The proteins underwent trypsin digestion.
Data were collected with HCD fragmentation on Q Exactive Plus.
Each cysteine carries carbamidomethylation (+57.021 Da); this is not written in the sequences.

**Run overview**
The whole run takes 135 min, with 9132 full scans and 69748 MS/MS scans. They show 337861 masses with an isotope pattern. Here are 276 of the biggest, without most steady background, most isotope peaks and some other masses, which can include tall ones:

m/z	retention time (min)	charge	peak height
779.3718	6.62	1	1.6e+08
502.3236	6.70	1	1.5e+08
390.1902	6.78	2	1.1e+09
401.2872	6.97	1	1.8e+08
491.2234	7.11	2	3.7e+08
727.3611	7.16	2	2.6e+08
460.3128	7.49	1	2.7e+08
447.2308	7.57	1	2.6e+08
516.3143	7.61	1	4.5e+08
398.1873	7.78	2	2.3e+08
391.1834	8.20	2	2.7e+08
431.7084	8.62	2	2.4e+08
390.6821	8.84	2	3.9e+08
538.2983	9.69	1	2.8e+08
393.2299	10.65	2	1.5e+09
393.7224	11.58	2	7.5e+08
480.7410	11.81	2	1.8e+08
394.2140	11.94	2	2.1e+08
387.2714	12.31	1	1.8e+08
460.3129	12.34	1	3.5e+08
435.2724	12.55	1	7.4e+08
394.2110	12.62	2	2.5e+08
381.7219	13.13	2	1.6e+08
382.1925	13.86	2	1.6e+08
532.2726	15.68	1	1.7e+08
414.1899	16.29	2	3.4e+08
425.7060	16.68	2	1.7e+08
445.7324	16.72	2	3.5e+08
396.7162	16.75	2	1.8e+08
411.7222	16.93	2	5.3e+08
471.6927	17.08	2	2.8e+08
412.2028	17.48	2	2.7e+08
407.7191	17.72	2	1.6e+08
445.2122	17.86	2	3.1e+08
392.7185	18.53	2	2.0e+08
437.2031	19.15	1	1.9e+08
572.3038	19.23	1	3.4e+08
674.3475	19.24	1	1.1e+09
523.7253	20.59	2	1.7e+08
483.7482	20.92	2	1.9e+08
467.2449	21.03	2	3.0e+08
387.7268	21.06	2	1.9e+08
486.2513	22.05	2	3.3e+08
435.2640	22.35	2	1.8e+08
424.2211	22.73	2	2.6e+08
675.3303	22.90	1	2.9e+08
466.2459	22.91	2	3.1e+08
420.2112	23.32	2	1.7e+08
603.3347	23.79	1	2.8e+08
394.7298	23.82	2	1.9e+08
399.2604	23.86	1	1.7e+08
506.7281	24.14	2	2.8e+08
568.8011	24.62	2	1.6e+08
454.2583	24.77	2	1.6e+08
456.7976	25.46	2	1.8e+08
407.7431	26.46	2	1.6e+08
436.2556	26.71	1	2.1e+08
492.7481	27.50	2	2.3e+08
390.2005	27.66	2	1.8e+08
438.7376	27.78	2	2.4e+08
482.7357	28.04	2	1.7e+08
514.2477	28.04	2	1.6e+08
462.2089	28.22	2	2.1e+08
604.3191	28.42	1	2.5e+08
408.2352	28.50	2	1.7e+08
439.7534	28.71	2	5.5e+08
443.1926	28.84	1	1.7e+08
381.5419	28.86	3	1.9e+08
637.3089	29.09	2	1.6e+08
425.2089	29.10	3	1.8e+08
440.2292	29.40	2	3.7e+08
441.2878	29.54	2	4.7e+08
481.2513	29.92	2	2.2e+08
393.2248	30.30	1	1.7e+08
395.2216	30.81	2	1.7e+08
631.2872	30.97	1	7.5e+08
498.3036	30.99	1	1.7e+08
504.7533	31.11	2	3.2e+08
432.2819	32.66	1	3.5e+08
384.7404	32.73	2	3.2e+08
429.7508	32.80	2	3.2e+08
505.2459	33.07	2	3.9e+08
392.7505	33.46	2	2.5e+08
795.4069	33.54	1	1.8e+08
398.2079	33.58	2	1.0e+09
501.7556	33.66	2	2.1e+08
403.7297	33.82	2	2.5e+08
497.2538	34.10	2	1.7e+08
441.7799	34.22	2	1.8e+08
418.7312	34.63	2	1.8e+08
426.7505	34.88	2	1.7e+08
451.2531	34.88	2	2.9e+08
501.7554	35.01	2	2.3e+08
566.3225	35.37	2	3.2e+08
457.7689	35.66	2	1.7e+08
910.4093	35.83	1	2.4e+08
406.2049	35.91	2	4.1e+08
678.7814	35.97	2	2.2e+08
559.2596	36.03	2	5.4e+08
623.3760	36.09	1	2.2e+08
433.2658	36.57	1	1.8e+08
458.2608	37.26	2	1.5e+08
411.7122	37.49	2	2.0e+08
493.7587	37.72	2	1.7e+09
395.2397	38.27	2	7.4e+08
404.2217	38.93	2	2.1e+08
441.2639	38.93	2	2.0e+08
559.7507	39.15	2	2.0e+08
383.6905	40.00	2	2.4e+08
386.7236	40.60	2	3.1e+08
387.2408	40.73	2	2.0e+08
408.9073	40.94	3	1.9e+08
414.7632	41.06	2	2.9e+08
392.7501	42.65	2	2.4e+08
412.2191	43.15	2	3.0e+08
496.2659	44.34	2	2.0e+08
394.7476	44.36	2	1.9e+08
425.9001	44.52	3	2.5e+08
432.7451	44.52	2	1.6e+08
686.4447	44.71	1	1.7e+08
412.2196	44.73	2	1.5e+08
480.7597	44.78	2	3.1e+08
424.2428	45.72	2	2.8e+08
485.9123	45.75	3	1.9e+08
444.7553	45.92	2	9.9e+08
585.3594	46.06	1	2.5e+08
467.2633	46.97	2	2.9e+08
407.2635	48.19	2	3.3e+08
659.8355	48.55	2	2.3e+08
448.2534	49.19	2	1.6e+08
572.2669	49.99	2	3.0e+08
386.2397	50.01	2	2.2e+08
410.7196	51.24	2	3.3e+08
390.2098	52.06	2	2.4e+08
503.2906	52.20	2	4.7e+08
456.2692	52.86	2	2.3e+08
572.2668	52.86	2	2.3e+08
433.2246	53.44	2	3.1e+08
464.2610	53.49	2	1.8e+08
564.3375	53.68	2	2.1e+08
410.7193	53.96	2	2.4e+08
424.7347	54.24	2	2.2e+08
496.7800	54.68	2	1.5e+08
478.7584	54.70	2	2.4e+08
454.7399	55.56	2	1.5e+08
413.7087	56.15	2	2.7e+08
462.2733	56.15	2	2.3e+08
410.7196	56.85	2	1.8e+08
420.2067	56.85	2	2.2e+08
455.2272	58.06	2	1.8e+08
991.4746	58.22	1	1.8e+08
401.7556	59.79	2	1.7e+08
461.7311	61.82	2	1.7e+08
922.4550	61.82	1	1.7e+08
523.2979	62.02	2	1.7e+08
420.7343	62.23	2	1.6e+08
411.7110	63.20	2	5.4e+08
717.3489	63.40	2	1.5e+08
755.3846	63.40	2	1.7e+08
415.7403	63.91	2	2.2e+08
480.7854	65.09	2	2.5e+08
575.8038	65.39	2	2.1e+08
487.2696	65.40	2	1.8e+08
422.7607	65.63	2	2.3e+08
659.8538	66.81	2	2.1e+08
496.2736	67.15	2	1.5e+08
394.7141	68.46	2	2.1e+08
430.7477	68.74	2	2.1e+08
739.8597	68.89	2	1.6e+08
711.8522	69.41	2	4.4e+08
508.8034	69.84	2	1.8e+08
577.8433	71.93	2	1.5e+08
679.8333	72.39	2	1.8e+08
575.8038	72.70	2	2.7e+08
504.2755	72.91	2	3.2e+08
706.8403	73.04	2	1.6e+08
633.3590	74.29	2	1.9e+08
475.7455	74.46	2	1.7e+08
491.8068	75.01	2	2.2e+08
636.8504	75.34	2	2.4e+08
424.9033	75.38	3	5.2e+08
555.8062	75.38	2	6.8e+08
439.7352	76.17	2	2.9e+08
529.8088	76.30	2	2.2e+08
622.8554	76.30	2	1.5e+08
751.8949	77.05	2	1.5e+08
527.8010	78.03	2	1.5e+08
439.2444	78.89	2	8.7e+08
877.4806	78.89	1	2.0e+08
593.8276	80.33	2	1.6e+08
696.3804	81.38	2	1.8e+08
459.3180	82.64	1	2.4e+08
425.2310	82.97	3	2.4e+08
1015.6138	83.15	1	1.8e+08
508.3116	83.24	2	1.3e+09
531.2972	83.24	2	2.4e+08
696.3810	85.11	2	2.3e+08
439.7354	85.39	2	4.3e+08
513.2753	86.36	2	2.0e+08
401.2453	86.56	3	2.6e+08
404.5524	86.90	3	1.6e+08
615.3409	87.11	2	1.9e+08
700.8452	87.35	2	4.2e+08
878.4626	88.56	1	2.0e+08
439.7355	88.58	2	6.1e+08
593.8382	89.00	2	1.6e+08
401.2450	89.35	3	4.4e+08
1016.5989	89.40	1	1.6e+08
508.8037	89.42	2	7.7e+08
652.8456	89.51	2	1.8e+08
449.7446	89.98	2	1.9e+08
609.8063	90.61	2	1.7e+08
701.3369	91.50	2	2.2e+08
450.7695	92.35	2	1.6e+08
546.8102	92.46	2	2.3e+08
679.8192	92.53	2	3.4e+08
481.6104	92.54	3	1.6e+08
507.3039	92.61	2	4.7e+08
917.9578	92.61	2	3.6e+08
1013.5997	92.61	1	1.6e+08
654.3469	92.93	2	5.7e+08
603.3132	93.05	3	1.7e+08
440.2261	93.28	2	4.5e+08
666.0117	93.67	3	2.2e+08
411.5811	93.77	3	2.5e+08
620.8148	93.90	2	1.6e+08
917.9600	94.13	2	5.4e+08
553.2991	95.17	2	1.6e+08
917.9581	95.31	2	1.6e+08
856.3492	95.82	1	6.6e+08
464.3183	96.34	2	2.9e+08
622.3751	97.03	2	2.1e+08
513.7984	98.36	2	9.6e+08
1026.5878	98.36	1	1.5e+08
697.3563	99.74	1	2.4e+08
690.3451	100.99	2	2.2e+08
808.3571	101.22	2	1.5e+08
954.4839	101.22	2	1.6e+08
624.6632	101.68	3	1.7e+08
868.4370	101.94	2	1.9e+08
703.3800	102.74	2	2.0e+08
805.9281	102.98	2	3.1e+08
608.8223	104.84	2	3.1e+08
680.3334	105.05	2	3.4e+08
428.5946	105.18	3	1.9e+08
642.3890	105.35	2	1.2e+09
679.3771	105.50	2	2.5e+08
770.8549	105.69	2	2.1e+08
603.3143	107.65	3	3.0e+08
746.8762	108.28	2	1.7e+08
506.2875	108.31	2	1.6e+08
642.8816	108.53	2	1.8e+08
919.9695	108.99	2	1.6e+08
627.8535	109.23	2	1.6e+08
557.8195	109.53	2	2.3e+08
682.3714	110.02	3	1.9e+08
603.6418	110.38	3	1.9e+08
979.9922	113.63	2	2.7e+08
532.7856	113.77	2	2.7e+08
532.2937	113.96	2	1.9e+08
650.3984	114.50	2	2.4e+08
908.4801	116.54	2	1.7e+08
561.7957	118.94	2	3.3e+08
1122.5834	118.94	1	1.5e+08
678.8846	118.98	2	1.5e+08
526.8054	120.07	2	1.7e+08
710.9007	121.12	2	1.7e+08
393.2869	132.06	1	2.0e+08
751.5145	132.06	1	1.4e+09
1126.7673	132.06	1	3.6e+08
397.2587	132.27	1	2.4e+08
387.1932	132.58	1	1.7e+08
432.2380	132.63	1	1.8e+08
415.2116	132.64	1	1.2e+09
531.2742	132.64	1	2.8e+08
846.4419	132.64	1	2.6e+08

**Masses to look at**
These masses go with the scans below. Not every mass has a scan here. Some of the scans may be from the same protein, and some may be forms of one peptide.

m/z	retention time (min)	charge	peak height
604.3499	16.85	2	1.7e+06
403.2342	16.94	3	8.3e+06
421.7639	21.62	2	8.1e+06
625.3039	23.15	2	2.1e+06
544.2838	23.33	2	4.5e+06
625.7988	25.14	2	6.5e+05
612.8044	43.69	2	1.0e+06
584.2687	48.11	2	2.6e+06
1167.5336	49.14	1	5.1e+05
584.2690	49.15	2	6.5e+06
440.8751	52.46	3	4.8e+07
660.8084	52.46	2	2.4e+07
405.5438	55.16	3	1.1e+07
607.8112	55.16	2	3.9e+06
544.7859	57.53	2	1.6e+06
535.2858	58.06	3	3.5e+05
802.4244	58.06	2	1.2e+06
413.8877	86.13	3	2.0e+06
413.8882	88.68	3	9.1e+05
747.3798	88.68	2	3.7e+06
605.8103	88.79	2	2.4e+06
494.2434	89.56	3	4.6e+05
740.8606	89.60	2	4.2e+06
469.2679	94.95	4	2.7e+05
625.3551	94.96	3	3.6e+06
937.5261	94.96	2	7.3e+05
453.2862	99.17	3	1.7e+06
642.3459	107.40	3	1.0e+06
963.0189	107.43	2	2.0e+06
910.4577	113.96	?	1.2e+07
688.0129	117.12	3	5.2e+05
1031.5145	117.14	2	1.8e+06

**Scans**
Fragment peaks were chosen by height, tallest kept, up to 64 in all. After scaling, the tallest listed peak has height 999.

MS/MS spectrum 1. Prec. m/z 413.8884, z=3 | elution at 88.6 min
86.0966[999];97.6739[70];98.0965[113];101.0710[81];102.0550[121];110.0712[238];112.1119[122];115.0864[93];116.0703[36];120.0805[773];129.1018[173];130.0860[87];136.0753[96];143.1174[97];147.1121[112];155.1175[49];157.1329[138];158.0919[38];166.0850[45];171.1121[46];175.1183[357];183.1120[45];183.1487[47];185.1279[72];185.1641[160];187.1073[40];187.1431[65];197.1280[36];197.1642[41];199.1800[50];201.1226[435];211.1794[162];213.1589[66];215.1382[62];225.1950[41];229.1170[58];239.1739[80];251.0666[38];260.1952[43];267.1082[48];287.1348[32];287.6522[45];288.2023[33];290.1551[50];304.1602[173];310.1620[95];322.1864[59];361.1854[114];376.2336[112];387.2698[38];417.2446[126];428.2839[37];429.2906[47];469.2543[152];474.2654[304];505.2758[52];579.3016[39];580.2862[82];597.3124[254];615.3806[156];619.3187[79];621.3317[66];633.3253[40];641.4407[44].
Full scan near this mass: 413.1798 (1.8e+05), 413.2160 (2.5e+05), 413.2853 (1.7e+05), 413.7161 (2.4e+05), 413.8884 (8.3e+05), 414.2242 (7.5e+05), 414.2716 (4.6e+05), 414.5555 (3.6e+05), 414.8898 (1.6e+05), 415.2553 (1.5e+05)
Putative peptide: (+26)-VLHENFGIER - fairly confident
Annotation:
immonium L/I 86.0966
immonium F 120.0805
y1 175.1183
y4 474.2654
immonium H 110.0712
y2 304.1602
a2 211.1794
y3 417.2446
immonium E 102.0550
a1 98.0965
b3 376.2336
internal GI-CO 143.1174
b5²⁺ 310.1620
b2 239.1739
b5 619.3187
y5 621.3317
b4 505.2758
internal HE 267.1082
internal GI 171.1121
y1-NH3 158.0919
y2-NH3 287.1348

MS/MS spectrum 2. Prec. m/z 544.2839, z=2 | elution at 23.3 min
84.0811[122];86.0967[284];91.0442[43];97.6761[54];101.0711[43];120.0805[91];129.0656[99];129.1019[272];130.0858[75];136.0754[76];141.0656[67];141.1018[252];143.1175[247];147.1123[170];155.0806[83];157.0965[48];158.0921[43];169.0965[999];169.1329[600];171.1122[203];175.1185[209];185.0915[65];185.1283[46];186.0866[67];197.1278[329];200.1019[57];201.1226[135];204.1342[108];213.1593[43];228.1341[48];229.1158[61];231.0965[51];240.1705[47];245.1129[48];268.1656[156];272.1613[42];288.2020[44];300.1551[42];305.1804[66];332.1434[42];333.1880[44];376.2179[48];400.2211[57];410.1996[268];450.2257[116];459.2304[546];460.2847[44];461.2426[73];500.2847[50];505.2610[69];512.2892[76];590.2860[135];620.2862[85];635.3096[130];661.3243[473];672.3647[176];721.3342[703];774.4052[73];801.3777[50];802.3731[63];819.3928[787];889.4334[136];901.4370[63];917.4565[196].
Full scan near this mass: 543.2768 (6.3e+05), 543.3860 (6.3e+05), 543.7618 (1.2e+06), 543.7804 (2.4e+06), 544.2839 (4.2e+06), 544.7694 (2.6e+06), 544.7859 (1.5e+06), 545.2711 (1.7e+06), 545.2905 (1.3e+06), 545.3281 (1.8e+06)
Putative peptide: VAPVTDEATGK - confident
Annotation:
y7 721.3342
y9²⁺ 459.2304
y1-H2O 129.1019
a2 143.1175
b2 171.1122
y9 917.4565
y1 147.1123
b3 268.1656
immonium K-NH3 84.0811
y9-H2O²⁺ 450.2257
y2 204.1342
y6 620.2862
y1-NH3 130.0858
y5 505.2610
y3 305.1804
y4 376.2179
a3 240.1705

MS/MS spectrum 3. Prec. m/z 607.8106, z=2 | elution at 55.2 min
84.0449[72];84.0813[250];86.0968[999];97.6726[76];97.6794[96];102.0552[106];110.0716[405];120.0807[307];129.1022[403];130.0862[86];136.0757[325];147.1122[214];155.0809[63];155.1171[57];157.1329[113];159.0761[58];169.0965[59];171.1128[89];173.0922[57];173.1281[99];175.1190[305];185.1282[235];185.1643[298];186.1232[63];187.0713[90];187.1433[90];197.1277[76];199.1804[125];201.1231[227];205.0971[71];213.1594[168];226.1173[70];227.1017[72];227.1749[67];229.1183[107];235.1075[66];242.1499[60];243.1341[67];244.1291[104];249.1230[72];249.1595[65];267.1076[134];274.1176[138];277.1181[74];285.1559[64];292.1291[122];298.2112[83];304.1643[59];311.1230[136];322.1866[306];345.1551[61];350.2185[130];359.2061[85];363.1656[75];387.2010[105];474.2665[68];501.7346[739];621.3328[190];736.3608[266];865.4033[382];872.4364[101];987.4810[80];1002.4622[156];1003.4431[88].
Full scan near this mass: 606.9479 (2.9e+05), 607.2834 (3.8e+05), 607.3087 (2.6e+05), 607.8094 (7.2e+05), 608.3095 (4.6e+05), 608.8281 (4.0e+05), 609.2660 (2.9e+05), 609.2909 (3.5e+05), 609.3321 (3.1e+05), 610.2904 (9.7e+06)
Against scan 1, this peptide measures about 25.04 Da lighter. Recurring here: that scan's y1, y2, y4 and y5.
Putative peptide: VLHEN(deam)FGIER - confident
Annotation:
immonium L/I 86.0968
y8²⁺ 501.7346
immonium H 110.0716
y7 865.4033
immonium F 120.0807
y1 175.1190
a2 185.1643
y6 736.3608
y5 621.3328
b2 213.1594
y8 1002.4622
internal HE 267.1076
b3 350.2185
immonium E 102.0552
internal GI 171.1128
immonium E-H2O 84.0449
internal FG 205.0971
y4 474.2665
internal IE 243.1341
y2 304.1643

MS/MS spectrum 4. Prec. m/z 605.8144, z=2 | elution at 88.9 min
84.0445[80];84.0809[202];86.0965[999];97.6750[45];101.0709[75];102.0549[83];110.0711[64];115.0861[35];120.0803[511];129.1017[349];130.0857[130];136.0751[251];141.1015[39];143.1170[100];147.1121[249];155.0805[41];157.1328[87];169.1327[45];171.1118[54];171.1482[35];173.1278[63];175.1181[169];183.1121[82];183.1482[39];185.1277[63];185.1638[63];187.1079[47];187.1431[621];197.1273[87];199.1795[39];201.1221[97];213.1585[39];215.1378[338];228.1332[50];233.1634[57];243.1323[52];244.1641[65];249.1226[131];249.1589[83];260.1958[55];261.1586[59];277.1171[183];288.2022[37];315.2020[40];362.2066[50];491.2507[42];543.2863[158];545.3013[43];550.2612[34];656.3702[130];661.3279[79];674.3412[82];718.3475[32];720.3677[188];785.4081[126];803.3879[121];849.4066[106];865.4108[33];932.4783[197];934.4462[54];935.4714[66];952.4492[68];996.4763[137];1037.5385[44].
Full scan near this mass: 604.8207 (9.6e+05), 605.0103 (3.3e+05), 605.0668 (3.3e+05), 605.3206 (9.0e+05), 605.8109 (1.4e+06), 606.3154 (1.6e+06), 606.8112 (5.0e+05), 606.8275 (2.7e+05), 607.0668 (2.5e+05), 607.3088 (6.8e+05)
Putative peptide: TLFEIGEM(ox)VR - tentative
Annotation:
immonium L/I 86.0965
a2 187.1431
immonium F 120.0803
b2 215.1378
y8-CH4SO 932.4783
y6 720.3677
internal FE 277.1171
y1 175.1181
y5-CH4SO 543.2863
y8 996.4763
internal FE-CO 249.1226
y6-CH4SO 656.3702
y7-CH4SO 785.4081
y7 849.4066
internal IG-CO 143.1170
b2-H2O 197.1273
immonium E 102.0549
immonium E-H2O 84.0445
internal LF 261.1586
internal LF-CO 233.1634
internal IG 171.1118
internal EI 243.1323
b3 362.2066
b4 491.2507
y4 550.2612

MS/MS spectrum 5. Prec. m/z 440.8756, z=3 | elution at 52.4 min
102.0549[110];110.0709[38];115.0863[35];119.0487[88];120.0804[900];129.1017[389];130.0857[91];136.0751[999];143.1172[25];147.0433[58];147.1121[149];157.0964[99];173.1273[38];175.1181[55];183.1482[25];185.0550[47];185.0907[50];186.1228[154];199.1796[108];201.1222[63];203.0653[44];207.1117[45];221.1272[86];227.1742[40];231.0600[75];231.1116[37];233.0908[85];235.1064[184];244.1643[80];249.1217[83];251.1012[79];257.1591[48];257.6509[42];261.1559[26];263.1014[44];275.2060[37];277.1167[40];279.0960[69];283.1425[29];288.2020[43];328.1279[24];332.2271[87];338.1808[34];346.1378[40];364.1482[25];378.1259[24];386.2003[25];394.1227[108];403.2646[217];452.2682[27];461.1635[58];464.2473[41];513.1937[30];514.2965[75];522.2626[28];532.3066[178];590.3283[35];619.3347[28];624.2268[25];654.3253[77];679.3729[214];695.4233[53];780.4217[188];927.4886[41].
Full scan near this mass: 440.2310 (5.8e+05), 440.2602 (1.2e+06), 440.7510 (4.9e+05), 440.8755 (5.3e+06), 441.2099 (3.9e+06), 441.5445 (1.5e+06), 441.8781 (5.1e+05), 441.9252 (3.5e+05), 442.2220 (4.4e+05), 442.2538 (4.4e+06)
Putative peptide: YDDFTFEAGKK - confident
Annotation:
immonium Y 136.0751
immonium F 120.0804
y1-H2O 129.1017
y4 403.2646
y6 679.3729
y7 780.4217
internal DF-CO 235.1064
y5 532.3066
internal GK 186.1228
y1 147.1121
immonium E 102.0549
b3 394.1227
y1-NH3 130.0857
y3 332.2271
internal FT-CO 221.1272
internal FT 249.1217
a2 251.1012
y5-H2O 514.2965
internal DD 231.0600
b2 279.0960
internal AGK 257.1591
internal DF 263.1014
internal DD-CO 203.0653
y5-H2O²⁺ 257.6509
y8²⁺ 464.2473
y8 927.4886
internal FE 277.1167
internal DFT-H2O 346.1378
internal FT-H2O 231.1116
y2 275.2060
internal EAGK 386.2003
b5-H2O 624.2268
internal DFT 364.1482
internal DDF 378.1259

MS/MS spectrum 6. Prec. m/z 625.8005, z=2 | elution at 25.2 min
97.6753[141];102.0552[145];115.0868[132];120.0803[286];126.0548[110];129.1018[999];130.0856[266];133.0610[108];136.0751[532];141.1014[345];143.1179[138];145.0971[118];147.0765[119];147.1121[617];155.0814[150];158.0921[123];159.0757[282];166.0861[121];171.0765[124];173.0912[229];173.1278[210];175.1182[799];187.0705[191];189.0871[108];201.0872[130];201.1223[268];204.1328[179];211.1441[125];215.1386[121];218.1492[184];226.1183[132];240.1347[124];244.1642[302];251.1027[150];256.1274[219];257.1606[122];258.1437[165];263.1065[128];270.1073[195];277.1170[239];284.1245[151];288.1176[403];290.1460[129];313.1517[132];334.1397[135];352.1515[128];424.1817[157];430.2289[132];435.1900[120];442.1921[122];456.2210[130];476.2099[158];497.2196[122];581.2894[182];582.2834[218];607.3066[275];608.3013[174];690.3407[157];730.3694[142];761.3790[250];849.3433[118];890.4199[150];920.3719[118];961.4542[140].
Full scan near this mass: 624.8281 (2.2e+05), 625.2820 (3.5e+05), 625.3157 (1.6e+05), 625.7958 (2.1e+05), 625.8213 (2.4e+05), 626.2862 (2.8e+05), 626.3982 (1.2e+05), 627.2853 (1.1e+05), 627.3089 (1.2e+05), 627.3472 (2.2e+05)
Putative peptide: TSTAQ(deam)ATIGEDR - fairly confident
Annotation:
y1 175.1182
y7 761.3790
y4 476.2099
y6 690.3407
y8 890.4199
immonium E 102.0552
b10 961.4542
y2 290.1460
b2-H2O 171.0765
y1-NH3 158.0921
b2 189.0871

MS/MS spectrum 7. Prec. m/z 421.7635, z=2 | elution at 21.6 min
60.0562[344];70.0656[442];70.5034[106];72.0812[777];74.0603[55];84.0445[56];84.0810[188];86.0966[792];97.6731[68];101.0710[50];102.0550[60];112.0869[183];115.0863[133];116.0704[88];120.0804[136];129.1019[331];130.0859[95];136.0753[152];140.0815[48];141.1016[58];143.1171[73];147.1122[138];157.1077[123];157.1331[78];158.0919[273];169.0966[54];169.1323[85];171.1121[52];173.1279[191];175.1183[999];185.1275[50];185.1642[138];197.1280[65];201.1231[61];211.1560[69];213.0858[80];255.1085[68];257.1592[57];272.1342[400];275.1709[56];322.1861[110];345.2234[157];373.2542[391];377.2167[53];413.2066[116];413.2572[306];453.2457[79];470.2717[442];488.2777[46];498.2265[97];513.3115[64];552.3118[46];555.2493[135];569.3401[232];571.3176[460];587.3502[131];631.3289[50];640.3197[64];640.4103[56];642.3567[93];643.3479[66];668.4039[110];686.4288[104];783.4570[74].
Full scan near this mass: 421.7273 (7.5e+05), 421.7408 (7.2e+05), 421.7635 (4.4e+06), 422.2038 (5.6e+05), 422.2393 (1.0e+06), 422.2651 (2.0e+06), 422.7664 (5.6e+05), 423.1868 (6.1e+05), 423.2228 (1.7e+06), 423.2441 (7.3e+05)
Putative peptide: RVVDVVR - confident
Annotation:
y1 175.1183
immonium V 72.0812
b4 470.2717
y3 373.2542
y1-NH3 158.0919
b5 569.3401
immonium R-NH3 112.0869
y5 587.3502
y1-H2O 157.1077
b6 668.4039
b4-NH3 453.2457
y2-NH3 257.1592
a6 640.4103
y4 488.2777
b5-NH3 552.3118

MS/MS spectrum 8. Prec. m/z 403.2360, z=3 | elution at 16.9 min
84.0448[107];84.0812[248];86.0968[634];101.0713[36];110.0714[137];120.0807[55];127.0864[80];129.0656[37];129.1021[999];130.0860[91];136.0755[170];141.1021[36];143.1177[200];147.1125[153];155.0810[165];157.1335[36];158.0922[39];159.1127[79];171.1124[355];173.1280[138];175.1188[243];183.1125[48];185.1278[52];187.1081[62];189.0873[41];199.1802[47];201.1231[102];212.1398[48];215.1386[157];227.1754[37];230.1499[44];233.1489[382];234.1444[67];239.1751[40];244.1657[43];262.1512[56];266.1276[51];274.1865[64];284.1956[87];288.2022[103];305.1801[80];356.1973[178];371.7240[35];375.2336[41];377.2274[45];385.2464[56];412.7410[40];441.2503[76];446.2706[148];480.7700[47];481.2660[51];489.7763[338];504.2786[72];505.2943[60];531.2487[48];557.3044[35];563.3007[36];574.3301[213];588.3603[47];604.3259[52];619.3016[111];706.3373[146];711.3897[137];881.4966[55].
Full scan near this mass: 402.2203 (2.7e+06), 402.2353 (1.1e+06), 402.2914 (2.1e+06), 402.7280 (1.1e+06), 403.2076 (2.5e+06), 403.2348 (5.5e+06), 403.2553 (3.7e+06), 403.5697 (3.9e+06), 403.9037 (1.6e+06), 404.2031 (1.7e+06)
Putative peptide: TKPGLHQAISR - confident
Annotation:
immonium L/I 86.0968
y9²⁺ 489.7763
immonium K-NH3 84.0812
y1 175.1188
y5 574.3301
y6²⁺ 356.1973
y4 446.2706
immonium H 110.0714
y6 711.3897
immonium Q-NH3 84.0448
y8²⁺ 441.2503
y2 262.1512
y8 881.4966
y9-NH3²⁺ 481.2660
b2-H2O 212.1398
y9-H2O²⁺ 480.7700
b2 230.1499
y3 375.2336
y7²⁺ 412.7410
y1-NH3 158.0922
immonium Q 101.0713
y5-NH3 557.3044

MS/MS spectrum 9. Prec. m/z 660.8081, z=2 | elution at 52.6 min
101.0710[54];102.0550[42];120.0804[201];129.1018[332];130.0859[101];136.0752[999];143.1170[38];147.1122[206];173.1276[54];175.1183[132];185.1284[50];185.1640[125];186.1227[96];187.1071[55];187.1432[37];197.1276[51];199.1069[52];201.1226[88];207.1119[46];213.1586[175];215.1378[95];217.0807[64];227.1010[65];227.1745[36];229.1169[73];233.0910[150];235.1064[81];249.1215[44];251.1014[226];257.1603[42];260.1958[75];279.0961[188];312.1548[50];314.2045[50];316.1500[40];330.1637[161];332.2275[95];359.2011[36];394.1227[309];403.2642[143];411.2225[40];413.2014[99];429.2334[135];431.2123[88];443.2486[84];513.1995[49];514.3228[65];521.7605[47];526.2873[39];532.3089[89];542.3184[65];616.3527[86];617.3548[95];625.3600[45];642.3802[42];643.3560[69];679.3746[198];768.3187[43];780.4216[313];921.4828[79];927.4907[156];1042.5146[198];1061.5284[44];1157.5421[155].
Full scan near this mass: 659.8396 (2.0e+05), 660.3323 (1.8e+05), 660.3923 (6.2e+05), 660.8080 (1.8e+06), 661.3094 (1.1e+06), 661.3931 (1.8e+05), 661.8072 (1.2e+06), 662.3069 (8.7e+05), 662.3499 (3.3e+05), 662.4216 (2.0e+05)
The same neutral mass as scan 5, in a different charge state and at about the same time. The peaks in common include scan 5's b3, y1, y3, y4, y5, y6, y7 and y8.
Putative peptide: YDDFTFEAGKK - confident
Annotation:
immonium Y 136.0752
y1-H2O 129.1018
y7 780.4216
b3 394.1227
a2 251.1014
y1 147.1122
immonium F 120.0804
y9 1042.5146
y6 679.3746
b2 279.0961
y8 927.4907
y10 1157.5421
y4 403.2642
y1-NH3 130.0859
internal GK 186.1227
y3 332.2275
y5 532.3089
y9²⁺ 521.7605
internal FT 249.1215
internal AGK 257.1603
immonium E 102.0550

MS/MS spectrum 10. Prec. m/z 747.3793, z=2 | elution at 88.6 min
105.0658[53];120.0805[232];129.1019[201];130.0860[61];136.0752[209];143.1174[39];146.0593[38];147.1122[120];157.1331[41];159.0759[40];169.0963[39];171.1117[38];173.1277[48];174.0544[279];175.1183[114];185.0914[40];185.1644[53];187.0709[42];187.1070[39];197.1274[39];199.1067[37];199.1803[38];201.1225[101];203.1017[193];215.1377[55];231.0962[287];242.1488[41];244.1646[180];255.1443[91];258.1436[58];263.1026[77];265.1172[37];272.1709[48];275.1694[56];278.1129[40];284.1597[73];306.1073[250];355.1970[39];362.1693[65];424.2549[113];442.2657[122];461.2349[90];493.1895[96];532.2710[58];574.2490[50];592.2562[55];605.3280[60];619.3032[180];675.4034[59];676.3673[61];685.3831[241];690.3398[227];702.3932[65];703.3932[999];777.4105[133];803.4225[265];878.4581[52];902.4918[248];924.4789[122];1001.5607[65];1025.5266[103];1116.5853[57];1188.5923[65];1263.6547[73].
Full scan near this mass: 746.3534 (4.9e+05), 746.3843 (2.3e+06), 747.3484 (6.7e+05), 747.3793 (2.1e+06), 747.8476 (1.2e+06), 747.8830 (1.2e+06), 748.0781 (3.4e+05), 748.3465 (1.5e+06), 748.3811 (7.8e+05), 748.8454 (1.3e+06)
Putative peptide: no confident match

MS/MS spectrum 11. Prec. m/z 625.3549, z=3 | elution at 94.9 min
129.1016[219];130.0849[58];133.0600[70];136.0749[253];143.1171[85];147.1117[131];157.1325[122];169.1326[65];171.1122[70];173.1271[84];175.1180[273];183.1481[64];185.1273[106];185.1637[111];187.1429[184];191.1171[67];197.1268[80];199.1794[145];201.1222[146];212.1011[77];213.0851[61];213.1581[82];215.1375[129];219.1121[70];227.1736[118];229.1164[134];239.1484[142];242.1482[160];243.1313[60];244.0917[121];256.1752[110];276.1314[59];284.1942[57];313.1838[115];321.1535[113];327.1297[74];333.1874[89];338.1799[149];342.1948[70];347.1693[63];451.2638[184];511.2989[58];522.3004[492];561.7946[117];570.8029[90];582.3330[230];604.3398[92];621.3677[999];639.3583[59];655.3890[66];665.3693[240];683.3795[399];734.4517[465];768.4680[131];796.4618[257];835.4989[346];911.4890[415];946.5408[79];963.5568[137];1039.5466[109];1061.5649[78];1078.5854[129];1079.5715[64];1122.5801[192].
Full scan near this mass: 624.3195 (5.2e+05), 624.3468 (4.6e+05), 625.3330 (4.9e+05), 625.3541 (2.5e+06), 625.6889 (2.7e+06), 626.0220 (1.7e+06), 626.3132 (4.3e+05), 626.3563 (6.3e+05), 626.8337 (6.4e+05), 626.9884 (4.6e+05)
Putative peptide: VRPASATLDQTIVAIYR - confident
Annotation:
y5 621.3677
y4 522.3004
y6 734.4517
b9 911.4890
b7 683.3795
y7 835.4989
y1 175.1180
b8 796.4618
immonium Y 136.0749
b7-H2O 665.3693
b6 582.3330
b11-H2O 1122.5801
internal TL-CO 187.1429
y3 451.2638
y2 338.1799
internal LD-CO 201.1222
b2-NH3 239.1484
y8 963.5568
internal LD 229.1164
a8 768.4680
internal TL 215.1375
y9 1078.5854
internal AI-CO 157.1325
internal DQ 244.0917
b11-H2O²⁺ 561.7946
y2-NH3 321.1535
internal IV-CO 185.1637
b2 256.1752
b10 1039.5466
internal AI 185.1273
y5-NH3 604.3398
b11²⁺ 570.8029
b7-H2O²⁺ 333.1874
internal VA-CO 143.1171
internal IV 213.1581
internal TL-H2O 197.1268
y9-NH3 1061.5649
b7²⁺ 342.1948
internal VA 171.1122
a7 655.3890
b5 511.2989
internal IVA 284.1942

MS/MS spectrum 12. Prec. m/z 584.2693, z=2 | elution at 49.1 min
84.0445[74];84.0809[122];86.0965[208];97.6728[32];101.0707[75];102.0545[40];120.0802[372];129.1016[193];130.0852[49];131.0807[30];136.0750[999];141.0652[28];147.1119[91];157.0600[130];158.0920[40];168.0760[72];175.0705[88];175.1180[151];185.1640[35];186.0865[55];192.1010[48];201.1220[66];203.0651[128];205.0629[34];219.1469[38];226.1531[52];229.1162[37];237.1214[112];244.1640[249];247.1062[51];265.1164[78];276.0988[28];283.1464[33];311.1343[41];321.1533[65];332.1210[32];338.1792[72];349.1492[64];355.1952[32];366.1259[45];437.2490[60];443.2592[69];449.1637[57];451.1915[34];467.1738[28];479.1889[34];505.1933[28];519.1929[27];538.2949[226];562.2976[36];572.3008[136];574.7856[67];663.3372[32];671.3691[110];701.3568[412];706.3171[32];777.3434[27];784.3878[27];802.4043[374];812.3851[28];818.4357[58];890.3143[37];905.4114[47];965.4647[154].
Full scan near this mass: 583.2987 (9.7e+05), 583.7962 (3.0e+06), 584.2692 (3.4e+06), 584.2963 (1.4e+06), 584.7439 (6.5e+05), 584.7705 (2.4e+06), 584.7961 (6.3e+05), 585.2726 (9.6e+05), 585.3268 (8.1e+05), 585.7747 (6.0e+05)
Putative peptide: SDYTYTVYR - confident
Annotation:
immonium Y 136.0750
y5 701.3568
y6 802.4043
y4 538.2949
y7 965.4647
y1 175.1180
b2 203.0651
internal YT-CO 237.1214
a2 175.0705
internal YT 265.1164
y2 338.1792
internal TV 201.1220
y2-NH3 321.1533
y3 437.2490
b4-H2O 449.1637
internal YT-H2O 247.1062
b3 366.1259
y1-NH3 158.0920
b4 467.1738
y6-H2O 784.3878

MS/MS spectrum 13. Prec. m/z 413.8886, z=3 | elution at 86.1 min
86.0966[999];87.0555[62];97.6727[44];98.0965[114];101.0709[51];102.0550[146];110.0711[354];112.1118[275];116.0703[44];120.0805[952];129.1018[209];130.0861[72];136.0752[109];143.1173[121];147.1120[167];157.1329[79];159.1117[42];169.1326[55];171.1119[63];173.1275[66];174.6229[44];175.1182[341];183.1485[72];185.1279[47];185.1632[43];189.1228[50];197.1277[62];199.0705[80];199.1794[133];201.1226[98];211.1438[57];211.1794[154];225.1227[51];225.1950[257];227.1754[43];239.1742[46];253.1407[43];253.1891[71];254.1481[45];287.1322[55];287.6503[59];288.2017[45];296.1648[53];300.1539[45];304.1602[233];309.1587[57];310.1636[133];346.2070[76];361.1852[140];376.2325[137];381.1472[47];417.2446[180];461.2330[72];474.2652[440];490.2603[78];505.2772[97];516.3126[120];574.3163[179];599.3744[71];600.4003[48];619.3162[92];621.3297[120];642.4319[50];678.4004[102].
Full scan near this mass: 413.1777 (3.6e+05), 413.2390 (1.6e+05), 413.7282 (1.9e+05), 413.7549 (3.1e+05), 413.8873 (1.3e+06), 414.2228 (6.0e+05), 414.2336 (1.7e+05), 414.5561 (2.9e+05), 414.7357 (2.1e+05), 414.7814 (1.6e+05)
The same precursor as scan 1, but 3 min earlier. Recurring here: that scan's b4, b5, b5²⁺, y1, y2, y3, y4 and y5.
Putative peptide: (+26)-VLHENFGIER - fairly confident
Annotation:
immonium L/I 86.0966
immonium F 120.0805
y4 474.2652
immonium H 110.0711
y1 175.1182
y2 304.1602
y3 417.2446
a2 211.1794
immonium E 102.0550
b3 376.2325
b5²⁺ 310.1636
internal GI-CO 143.1173
y5 621.3297
a1 98.0965
b4 505.2772
b5 619.3162
internal GI 171.1119
immonium N 87.0555
y2-NH3 287.1322
internal HEN 381.1472
b2 239.1742
internal GIE 300.1539
b4²⁺ 253.1407

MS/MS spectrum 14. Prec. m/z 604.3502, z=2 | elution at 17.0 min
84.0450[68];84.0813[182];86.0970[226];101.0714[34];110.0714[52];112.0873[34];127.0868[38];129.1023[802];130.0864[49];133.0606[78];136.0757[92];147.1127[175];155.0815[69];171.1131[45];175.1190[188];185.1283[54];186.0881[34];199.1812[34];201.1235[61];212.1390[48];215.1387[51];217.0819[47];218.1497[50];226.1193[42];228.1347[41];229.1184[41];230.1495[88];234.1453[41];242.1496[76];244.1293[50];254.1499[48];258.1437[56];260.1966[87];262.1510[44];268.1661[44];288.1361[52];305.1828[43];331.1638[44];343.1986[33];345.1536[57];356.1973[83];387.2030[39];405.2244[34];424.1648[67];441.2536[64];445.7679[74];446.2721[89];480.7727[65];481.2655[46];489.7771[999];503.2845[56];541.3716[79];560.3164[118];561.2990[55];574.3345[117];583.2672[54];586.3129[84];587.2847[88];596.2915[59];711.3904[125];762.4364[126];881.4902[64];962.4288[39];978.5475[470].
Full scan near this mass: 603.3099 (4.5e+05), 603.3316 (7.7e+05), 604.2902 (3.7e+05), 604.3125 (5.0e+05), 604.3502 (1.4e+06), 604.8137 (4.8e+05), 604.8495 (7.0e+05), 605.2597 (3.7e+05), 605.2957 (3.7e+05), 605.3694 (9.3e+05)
The same neutral mass as scan 8, at another charge and at about the same time. Shared peaks include scan 8's y2, y4, y5, y6, y6²⁺, y8, y8²⁺ and y9²⁺.
Putative peptide: TKPGLHQAISR - confident
Annotation:
y9²⁺ 489.7771
y9 978.5475
immonium L/I 86.0970
y1 175.1190
immonium K-NH3 84.0813
y6 711.3904
y5 574.3345
y4 446.2721
b2 230.1495
y6²⁺ 356.1973
internal PG 155.0815
immonium Q-NH3 84.0450
y9-H2O²⁺ 480.7727
y8 881.4902
y8²⁺ 441.2536
internal IS 201.1235
internal AI 185.1283
immonium H 110.0714
b2-H2O 212.1390
y9-NH3²⁺ 481.2655
internal GL 171.1131
internal PGL 268.1661
y2 262.1510
internal PG-CO 127.0868
immonium R-NH3 112.0873
immonium Q 101.0714
internal PGLH 405.2244

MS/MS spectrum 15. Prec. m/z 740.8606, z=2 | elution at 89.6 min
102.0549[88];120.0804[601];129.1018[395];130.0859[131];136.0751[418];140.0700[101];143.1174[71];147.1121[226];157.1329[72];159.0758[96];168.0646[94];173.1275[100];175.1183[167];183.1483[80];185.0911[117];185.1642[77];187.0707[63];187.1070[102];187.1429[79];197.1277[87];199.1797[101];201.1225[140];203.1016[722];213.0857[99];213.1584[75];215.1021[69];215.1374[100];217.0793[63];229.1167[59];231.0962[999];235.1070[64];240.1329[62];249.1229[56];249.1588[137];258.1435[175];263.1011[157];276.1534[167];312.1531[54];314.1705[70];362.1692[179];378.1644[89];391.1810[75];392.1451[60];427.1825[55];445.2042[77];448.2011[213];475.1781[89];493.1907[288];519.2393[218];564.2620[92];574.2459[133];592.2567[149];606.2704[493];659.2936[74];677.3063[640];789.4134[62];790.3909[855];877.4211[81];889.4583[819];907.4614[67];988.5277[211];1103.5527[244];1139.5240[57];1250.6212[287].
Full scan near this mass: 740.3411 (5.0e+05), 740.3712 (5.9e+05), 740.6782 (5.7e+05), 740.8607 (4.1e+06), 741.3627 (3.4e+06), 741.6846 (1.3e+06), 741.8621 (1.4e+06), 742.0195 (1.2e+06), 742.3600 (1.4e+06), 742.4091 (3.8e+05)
Putative peptide: TEFDVVLASAGDQ(deam)K - confident
Annotation:
b2 231.0962
y8 790.3909
y9 889.4583
a2 203.1016
y7 677.3063
immonium F 120.0804
y6 606.2704
y1-H2O 129.1018
b4 493.1907
y12 1250.6212
y11 1103.5527
y1 147.1121
y5 519.2393
y4 448.2011
y10 988.5277
internal FDV 362.1692
y2-H2O 258.1435
y2 276.1534
internal FD 263.1011
b5 592.2567
b5-H2O 574.2459
y1-NH3 130.0859
internal DV-CO 187.1070
b2-H2O 213.0857
internal AS 159.0758
a5 564.2620
b4-H2O 475.1781
b3 378.1644
immonium E 102.0549
internal VL-CO 185.1642
y3 391.1810
internal VL 213.1584
y7-H2O 659.2936
internal DVV 314.1705
internal DV 215.1021
internal FD-CO 235.1070
internal EFD 392.1451

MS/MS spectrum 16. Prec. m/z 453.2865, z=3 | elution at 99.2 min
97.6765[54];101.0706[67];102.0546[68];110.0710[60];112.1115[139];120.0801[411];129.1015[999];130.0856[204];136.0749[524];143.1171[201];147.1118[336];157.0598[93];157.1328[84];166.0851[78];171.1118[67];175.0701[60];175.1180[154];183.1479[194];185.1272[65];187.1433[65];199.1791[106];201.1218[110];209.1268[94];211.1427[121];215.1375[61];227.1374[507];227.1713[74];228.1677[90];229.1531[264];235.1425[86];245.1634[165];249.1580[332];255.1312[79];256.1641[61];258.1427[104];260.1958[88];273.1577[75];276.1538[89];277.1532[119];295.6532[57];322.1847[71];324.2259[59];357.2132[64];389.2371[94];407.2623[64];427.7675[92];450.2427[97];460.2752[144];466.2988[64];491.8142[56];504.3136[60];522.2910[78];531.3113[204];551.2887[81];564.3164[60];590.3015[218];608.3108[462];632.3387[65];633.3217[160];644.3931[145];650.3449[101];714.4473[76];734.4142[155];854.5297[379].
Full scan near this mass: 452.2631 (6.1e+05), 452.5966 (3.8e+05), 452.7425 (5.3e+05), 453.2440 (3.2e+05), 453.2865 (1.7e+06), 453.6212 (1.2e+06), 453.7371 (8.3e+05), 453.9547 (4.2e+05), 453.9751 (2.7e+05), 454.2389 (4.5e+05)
Putative peptide: LYVKPILAALEK - confident
Annotation:
y1-H2O 129.1015
immonium Y 136.0749
y8 854.5297
y1 147.1118
a2 249.1580
y1-NH3 130.0856
y5 531.3113
y6 644.3931
y4 460.2752
b2 277.1532
y2-H2O 258.1427
y3 389.2371
y8²⁺ 427.7675
y2 276.1538
b6 714.4473
immonium E 102.0546
internal PILAA 466.2988
internal LAA 256.1641
b4 504.3136
internal PIL 324.2259
y9²⁺ 491.8142

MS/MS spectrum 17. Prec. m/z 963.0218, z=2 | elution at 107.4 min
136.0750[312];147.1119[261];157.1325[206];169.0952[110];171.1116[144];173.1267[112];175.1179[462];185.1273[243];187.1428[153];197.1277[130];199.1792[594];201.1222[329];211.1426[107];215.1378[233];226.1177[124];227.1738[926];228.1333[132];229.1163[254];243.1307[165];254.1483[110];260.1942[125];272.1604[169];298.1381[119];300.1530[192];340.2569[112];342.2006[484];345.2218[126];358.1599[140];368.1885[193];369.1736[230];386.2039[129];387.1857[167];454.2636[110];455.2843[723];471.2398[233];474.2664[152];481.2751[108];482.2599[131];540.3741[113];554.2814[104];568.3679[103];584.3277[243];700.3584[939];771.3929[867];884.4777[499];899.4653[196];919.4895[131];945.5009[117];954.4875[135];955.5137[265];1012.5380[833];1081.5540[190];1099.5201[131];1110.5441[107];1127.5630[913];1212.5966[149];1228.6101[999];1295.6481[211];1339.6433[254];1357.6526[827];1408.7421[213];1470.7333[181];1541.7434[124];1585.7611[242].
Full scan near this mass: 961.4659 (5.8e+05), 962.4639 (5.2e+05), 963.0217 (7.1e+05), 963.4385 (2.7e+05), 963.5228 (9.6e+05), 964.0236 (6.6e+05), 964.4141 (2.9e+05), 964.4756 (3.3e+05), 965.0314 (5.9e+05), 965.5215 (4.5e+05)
Putative peptide: LLIDIETN(deam)GAIAPEEAVR - fairly confident
Annotation:
y12 1228.6101
y6 700.3584
b2 227.1738
y11 1127.5630
y7 771.3929
y10 1012.5380
y13 1357.6526
b4 455.2843
a2 199.1792
y8 884.4777
internal LID 342.2006
y1 175.1179
internal ID-CO 201.1222
y9 955.5137
internal ID 229.1163
y13-H2O 1339.6433
internal AI 185.1273
y15 1585.7611
internal IE-CO 215.1378
internal IDIE 471.2398
internal AI-CO 157.1325
internal EAV 300.1530
y14 1470.7333
internal IE 243.1307
y4 474.2664
internal AV 171.1116
internal DIE 358.1599
precursor-NH3²⁺ 954.4875
y3 345.2218
internal APE 298.1381
a5 540.3741
b3 340.2569
internal AP 169.0952
y11-NH3 1110.5441
b5 568.3679

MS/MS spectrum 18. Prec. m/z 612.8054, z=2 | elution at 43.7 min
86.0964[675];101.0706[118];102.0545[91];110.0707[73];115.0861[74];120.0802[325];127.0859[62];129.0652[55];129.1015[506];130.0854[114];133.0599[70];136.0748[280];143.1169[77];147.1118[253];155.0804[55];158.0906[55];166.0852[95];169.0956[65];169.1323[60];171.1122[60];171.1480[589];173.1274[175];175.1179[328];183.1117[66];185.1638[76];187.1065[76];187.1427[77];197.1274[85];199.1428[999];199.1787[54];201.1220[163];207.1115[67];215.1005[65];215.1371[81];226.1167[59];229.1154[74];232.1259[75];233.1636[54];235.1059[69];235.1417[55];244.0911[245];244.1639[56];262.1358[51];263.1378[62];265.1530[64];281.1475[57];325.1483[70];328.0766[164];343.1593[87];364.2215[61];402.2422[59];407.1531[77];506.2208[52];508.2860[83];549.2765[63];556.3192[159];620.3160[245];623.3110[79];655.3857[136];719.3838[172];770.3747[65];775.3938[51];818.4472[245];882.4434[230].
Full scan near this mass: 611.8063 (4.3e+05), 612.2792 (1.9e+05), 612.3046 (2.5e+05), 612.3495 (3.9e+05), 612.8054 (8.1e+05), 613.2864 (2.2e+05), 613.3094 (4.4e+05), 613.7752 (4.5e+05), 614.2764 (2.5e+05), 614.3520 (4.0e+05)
Putative peptide: VDQYVAM(ox)GGIR - confident
Annotation:
immonium L/I 86.0964
y1 175.1179
immonium Y 136.0748
y6 620.3160
y8-CH4SO 818.4472
y8 882.4434
y7 719.3838
y6-CH4SO 556.3192
y7-CH4SO 655.3857
immonium Q 101.0706
b3 343.1593
internal DQY 407.1531
a2 187.1065
b3-H2O 325.1483
b2 215.1005
y5 549.2765
y4 402.2422
y1-NH3 158.0906
b4 506.2208

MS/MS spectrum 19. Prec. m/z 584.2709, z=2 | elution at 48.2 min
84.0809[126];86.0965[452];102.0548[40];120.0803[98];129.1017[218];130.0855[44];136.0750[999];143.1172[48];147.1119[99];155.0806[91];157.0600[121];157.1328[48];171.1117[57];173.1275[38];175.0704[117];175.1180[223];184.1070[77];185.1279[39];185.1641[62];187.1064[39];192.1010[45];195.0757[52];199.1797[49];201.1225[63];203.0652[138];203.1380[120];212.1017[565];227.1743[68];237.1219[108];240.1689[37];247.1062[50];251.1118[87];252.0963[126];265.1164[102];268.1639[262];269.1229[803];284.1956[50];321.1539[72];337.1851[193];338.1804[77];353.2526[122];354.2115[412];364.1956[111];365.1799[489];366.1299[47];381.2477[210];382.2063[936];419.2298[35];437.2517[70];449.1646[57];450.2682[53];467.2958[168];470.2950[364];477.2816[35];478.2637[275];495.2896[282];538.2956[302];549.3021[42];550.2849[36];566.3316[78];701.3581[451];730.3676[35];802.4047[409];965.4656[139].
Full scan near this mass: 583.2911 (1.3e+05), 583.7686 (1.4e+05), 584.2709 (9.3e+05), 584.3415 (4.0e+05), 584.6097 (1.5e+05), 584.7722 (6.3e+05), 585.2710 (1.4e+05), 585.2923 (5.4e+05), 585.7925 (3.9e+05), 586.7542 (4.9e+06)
The same precursor as scan 12. Shared peaks include that scan's b3, y1, y2, y3, y4, y5, y6 and y7.
Putative peptide: SDYTYTVYR - confident
Annotation:
immonium Y 136.0750
y5 701.3581
y6 802.4047
y4 538.2956
y1 175.1180
y7 965.4656
b2 203.0652
a2 175.0704
y2 338.1804
y2-NH3 321.1539
y3 437.2517
b4-H2O 449.1646
b3 366.1299

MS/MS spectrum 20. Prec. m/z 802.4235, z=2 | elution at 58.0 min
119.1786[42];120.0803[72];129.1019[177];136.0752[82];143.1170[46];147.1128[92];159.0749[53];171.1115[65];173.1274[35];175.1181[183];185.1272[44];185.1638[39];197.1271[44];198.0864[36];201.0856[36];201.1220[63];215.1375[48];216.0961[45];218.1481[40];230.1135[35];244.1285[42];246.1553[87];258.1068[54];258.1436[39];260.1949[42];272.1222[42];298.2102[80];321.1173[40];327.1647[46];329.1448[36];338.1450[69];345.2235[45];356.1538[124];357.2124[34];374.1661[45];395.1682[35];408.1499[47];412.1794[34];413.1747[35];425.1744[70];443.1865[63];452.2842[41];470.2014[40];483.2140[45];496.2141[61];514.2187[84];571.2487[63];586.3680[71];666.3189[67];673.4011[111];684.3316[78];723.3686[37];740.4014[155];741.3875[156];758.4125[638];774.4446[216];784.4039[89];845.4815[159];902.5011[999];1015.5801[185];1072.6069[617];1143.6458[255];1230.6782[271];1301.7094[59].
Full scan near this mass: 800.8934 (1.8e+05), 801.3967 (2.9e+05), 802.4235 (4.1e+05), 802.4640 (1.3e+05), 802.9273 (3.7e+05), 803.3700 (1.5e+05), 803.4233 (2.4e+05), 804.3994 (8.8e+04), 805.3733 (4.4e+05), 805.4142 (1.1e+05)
Putative peptide: GTGSASAGIGATSGAIVAR - confident
Annotation:
y10 902.5011
y12 1072.6069
y14 1230.6782
y13 1143.6458
y8 774.4446
y11 1015.5801
y1 175.1181
y9 845.4815
b5-H2O 356.1538
y7 673.4011
y2 246.1553
b7-H2O 514.2187
b9-H2O 684.3316
y6 586.3680
internal GI 171.1115
b8-H2O 571.2487
b6-H2O 443.1865
y15 1301.7094
b2 159.0749
internal GI-CO 143.1170
b3 216.0961
b5 374.1661
y3 345.2235
internal AI 185.1272
b3-H2O 198.0864
internal ASA 230.1135

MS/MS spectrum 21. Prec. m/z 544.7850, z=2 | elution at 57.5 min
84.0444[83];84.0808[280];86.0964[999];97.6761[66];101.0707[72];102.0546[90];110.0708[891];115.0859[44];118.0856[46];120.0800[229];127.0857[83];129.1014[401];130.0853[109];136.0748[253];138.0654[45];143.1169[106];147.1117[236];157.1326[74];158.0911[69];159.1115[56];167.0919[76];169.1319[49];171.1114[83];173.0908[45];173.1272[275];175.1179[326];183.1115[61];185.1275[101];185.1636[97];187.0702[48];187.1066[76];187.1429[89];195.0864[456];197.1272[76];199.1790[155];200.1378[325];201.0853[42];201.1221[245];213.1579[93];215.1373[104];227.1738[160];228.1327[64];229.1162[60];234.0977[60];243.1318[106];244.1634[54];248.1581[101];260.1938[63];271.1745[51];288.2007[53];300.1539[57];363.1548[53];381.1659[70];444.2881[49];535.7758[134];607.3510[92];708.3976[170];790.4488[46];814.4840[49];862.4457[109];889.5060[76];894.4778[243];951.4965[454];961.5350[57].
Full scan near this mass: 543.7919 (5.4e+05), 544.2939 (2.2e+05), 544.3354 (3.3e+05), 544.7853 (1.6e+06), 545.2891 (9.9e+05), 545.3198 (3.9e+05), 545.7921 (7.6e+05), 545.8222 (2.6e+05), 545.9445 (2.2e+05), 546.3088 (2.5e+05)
Putative peptide: HGWTYGVIR - confident
Annotation:
immonium L/I 86.0964
immonium H 110.0708
b2 195.0864
y8 951.4965
y1 175.1179
immonium Y 136.0748
y7 894.4778
y6 708.3976
precursor-H2O²⁺ 535.7758
internal VI-CO 185.1636
internal VI 213.1579
y5 607.3510
a2 167.0919
b3 381.1659
y1-NH3 158.0911
b3-H2O 363.1548
y2 288.2007
y2-NH3 271.1745
y4 444.2881

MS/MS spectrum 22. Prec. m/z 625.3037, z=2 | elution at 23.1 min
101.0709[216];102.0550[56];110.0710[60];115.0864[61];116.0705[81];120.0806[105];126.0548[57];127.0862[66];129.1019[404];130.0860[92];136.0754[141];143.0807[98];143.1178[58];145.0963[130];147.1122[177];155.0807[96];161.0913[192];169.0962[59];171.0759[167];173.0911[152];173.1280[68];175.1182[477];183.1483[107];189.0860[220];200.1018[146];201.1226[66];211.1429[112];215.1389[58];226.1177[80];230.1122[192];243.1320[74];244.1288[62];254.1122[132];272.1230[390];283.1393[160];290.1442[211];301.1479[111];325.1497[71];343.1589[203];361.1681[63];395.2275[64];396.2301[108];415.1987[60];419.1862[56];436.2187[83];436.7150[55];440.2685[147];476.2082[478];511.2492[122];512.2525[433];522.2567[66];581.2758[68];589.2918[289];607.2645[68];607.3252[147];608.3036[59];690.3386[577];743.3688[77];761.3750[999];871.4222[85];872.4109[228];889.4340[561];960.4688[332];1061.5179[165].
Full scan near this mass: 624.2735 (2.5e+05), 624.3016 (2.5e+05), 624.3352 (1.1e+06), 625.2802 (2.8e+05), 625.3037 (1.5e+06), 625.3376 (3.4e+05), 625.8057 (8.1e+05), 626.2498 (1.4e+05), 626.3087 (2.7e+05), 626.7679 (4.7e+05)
Compared with scan 6, this peptide measures about 0.99 Da lighter. Recurring here: scan 6's b2, y1, y2, y4, y6 and y7. Shifted by that mass: scan 6's y8 to 889.4340.
Putative peptide: TSTAQATIGEDR - confident
Annotation:
y7 761.3750
y6 690.3386
y8 889.4340
y4 476.2082
y1 175.1182
b3-H2O 272.1230
y5 589.2918
y8-NH3 872.4109
b2 189.0860
immonium Q 101.0709
y2 290.1442
b4-H2O 343.1589
a2 161.0913
b2-H2O 171.0759
y10 1061.5179
internal TAQ-H2O 283.1393
internal TA 173.0911
internal AQ 200.1018
internal TA-CO 145.0963
internal TAQ 301.1479
internal TA-H2O 155.0807
y8-H2O 871.4222
y8-H2O²⁺ 436.2187
y7-H2O 743.3688
y10-H2O²⁺ 522.2567
b4 361.1681
internal TI 215.1389
y3 419.1862
immonium E 102.0550

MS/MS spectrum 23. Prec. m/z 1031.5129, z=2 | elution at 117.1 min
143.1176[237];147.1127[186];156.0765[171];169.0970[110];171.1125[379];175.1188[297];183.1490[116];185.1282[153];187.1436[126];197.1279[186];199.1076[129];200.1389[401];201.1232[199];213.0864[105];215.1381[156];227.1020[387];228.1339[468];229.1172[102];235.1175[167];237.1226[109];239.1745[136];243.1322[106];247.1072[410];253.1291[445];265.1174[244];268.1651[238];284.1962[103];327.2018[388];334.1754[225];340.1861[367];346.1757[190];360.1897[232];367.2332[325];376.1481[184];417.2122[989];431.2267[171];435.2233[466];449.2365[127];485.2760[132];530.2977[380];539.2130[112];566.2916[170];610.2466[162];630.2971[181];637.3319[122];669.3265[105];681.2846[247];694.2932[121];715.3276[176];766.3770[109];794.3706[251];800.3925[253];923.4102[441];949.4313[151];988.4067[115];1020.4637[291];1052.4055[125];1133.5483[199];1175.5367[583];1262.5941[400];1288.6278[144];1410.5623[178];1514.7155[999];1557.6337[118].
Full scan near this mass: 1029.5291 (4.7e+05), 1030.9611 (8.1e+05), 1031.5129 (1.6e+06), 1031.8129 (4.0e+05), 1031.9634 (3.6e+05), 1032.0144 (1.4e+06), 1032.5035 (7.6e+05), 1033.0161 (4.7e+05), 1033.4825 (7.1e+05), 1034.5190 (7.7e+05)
Putative peptide: AVYTLPELPYDYAALEPH - confident
Annotation:
y13 1514.7155
b4-H2O 417.2122
y10 1175.5367
b4 435.2233
y2 253.1291
b5-H2O 530.2977
b2 171.1125
internal LPE 340.1861
y7 800.3925
internal PYDYAA 681.2846
a2 143.1176
b3 334.1754
internal PYD 376.1481
internal PELPYD 715.3276
y1 156.0765
y5 566.2916
y2-H2O 235.1175
internal PYDYA 610.2466
y11 1288.6278
y6 637.3319
internal PYDY 539.2130

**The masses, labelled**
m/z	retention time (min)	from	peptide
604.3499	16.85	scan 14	TKPGLHQAISR
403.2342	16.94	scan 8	TKPGLHQAISR
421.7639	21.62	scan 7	RVVDVVR
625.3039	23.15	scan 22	TSTAQATIGEDR
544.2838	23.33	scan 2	VAPVTDEATGK
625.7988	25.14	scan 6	TSTAQ(deam)ATIGEDR
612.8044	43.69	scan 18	VDQYVAM(ox)GGIR
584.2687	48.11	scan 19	SDYTYTVYR
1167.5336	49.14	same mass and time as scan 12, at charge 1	SDYTYTVYR
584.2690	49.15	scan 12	SDYTYTVYR
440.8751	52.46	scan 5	YDDFTFEAGKK
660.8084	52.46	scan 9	YDDFTFEAGKK
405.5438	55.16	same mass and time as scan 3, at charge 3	VLHEN(deam)FGIER
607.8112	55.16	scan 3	VLHEN(deam)FGIER
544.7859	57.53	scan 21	HGWTYGVIR
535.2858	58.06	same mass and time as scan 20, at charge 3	GTGSASAGIGATSGAIVAR
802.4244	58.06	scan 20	GTGSASAGIGATSGAIVAR
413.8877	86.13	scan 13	(+26)-VLHENFGIER
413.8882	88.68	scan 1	(+26)-VLHENFGIER
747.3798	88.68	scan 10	unknown
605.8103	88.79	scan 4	TLFEIGEM(ox)VR (only a guess)
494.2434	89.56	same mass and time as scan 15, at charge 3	TEFDVVLASAGDQ(deam)K
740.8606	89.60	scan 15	TEFDVVLASAGDQ(deam)K
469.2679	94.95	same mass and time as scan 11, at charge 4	VRPASATLDQTIVAIYR
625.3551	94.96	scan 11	VRPASATLDQTIVAIYR
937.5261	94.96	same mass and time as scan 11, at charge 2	VRPASATLDQTIVAIYR
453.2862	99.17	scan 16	LYVKPILAALEK
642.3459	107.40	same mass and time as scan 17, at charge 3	LLIDIETN(deam)GAIAPEEAVR
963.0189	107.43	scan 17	LLIDIETN(deam)GAIAPEEAVR
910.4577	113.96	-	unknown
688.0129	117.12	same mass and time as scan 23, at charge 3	AVYTLPELPYDYAALEPH
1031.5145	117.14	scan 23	AVYTLPELPYDYAALEPH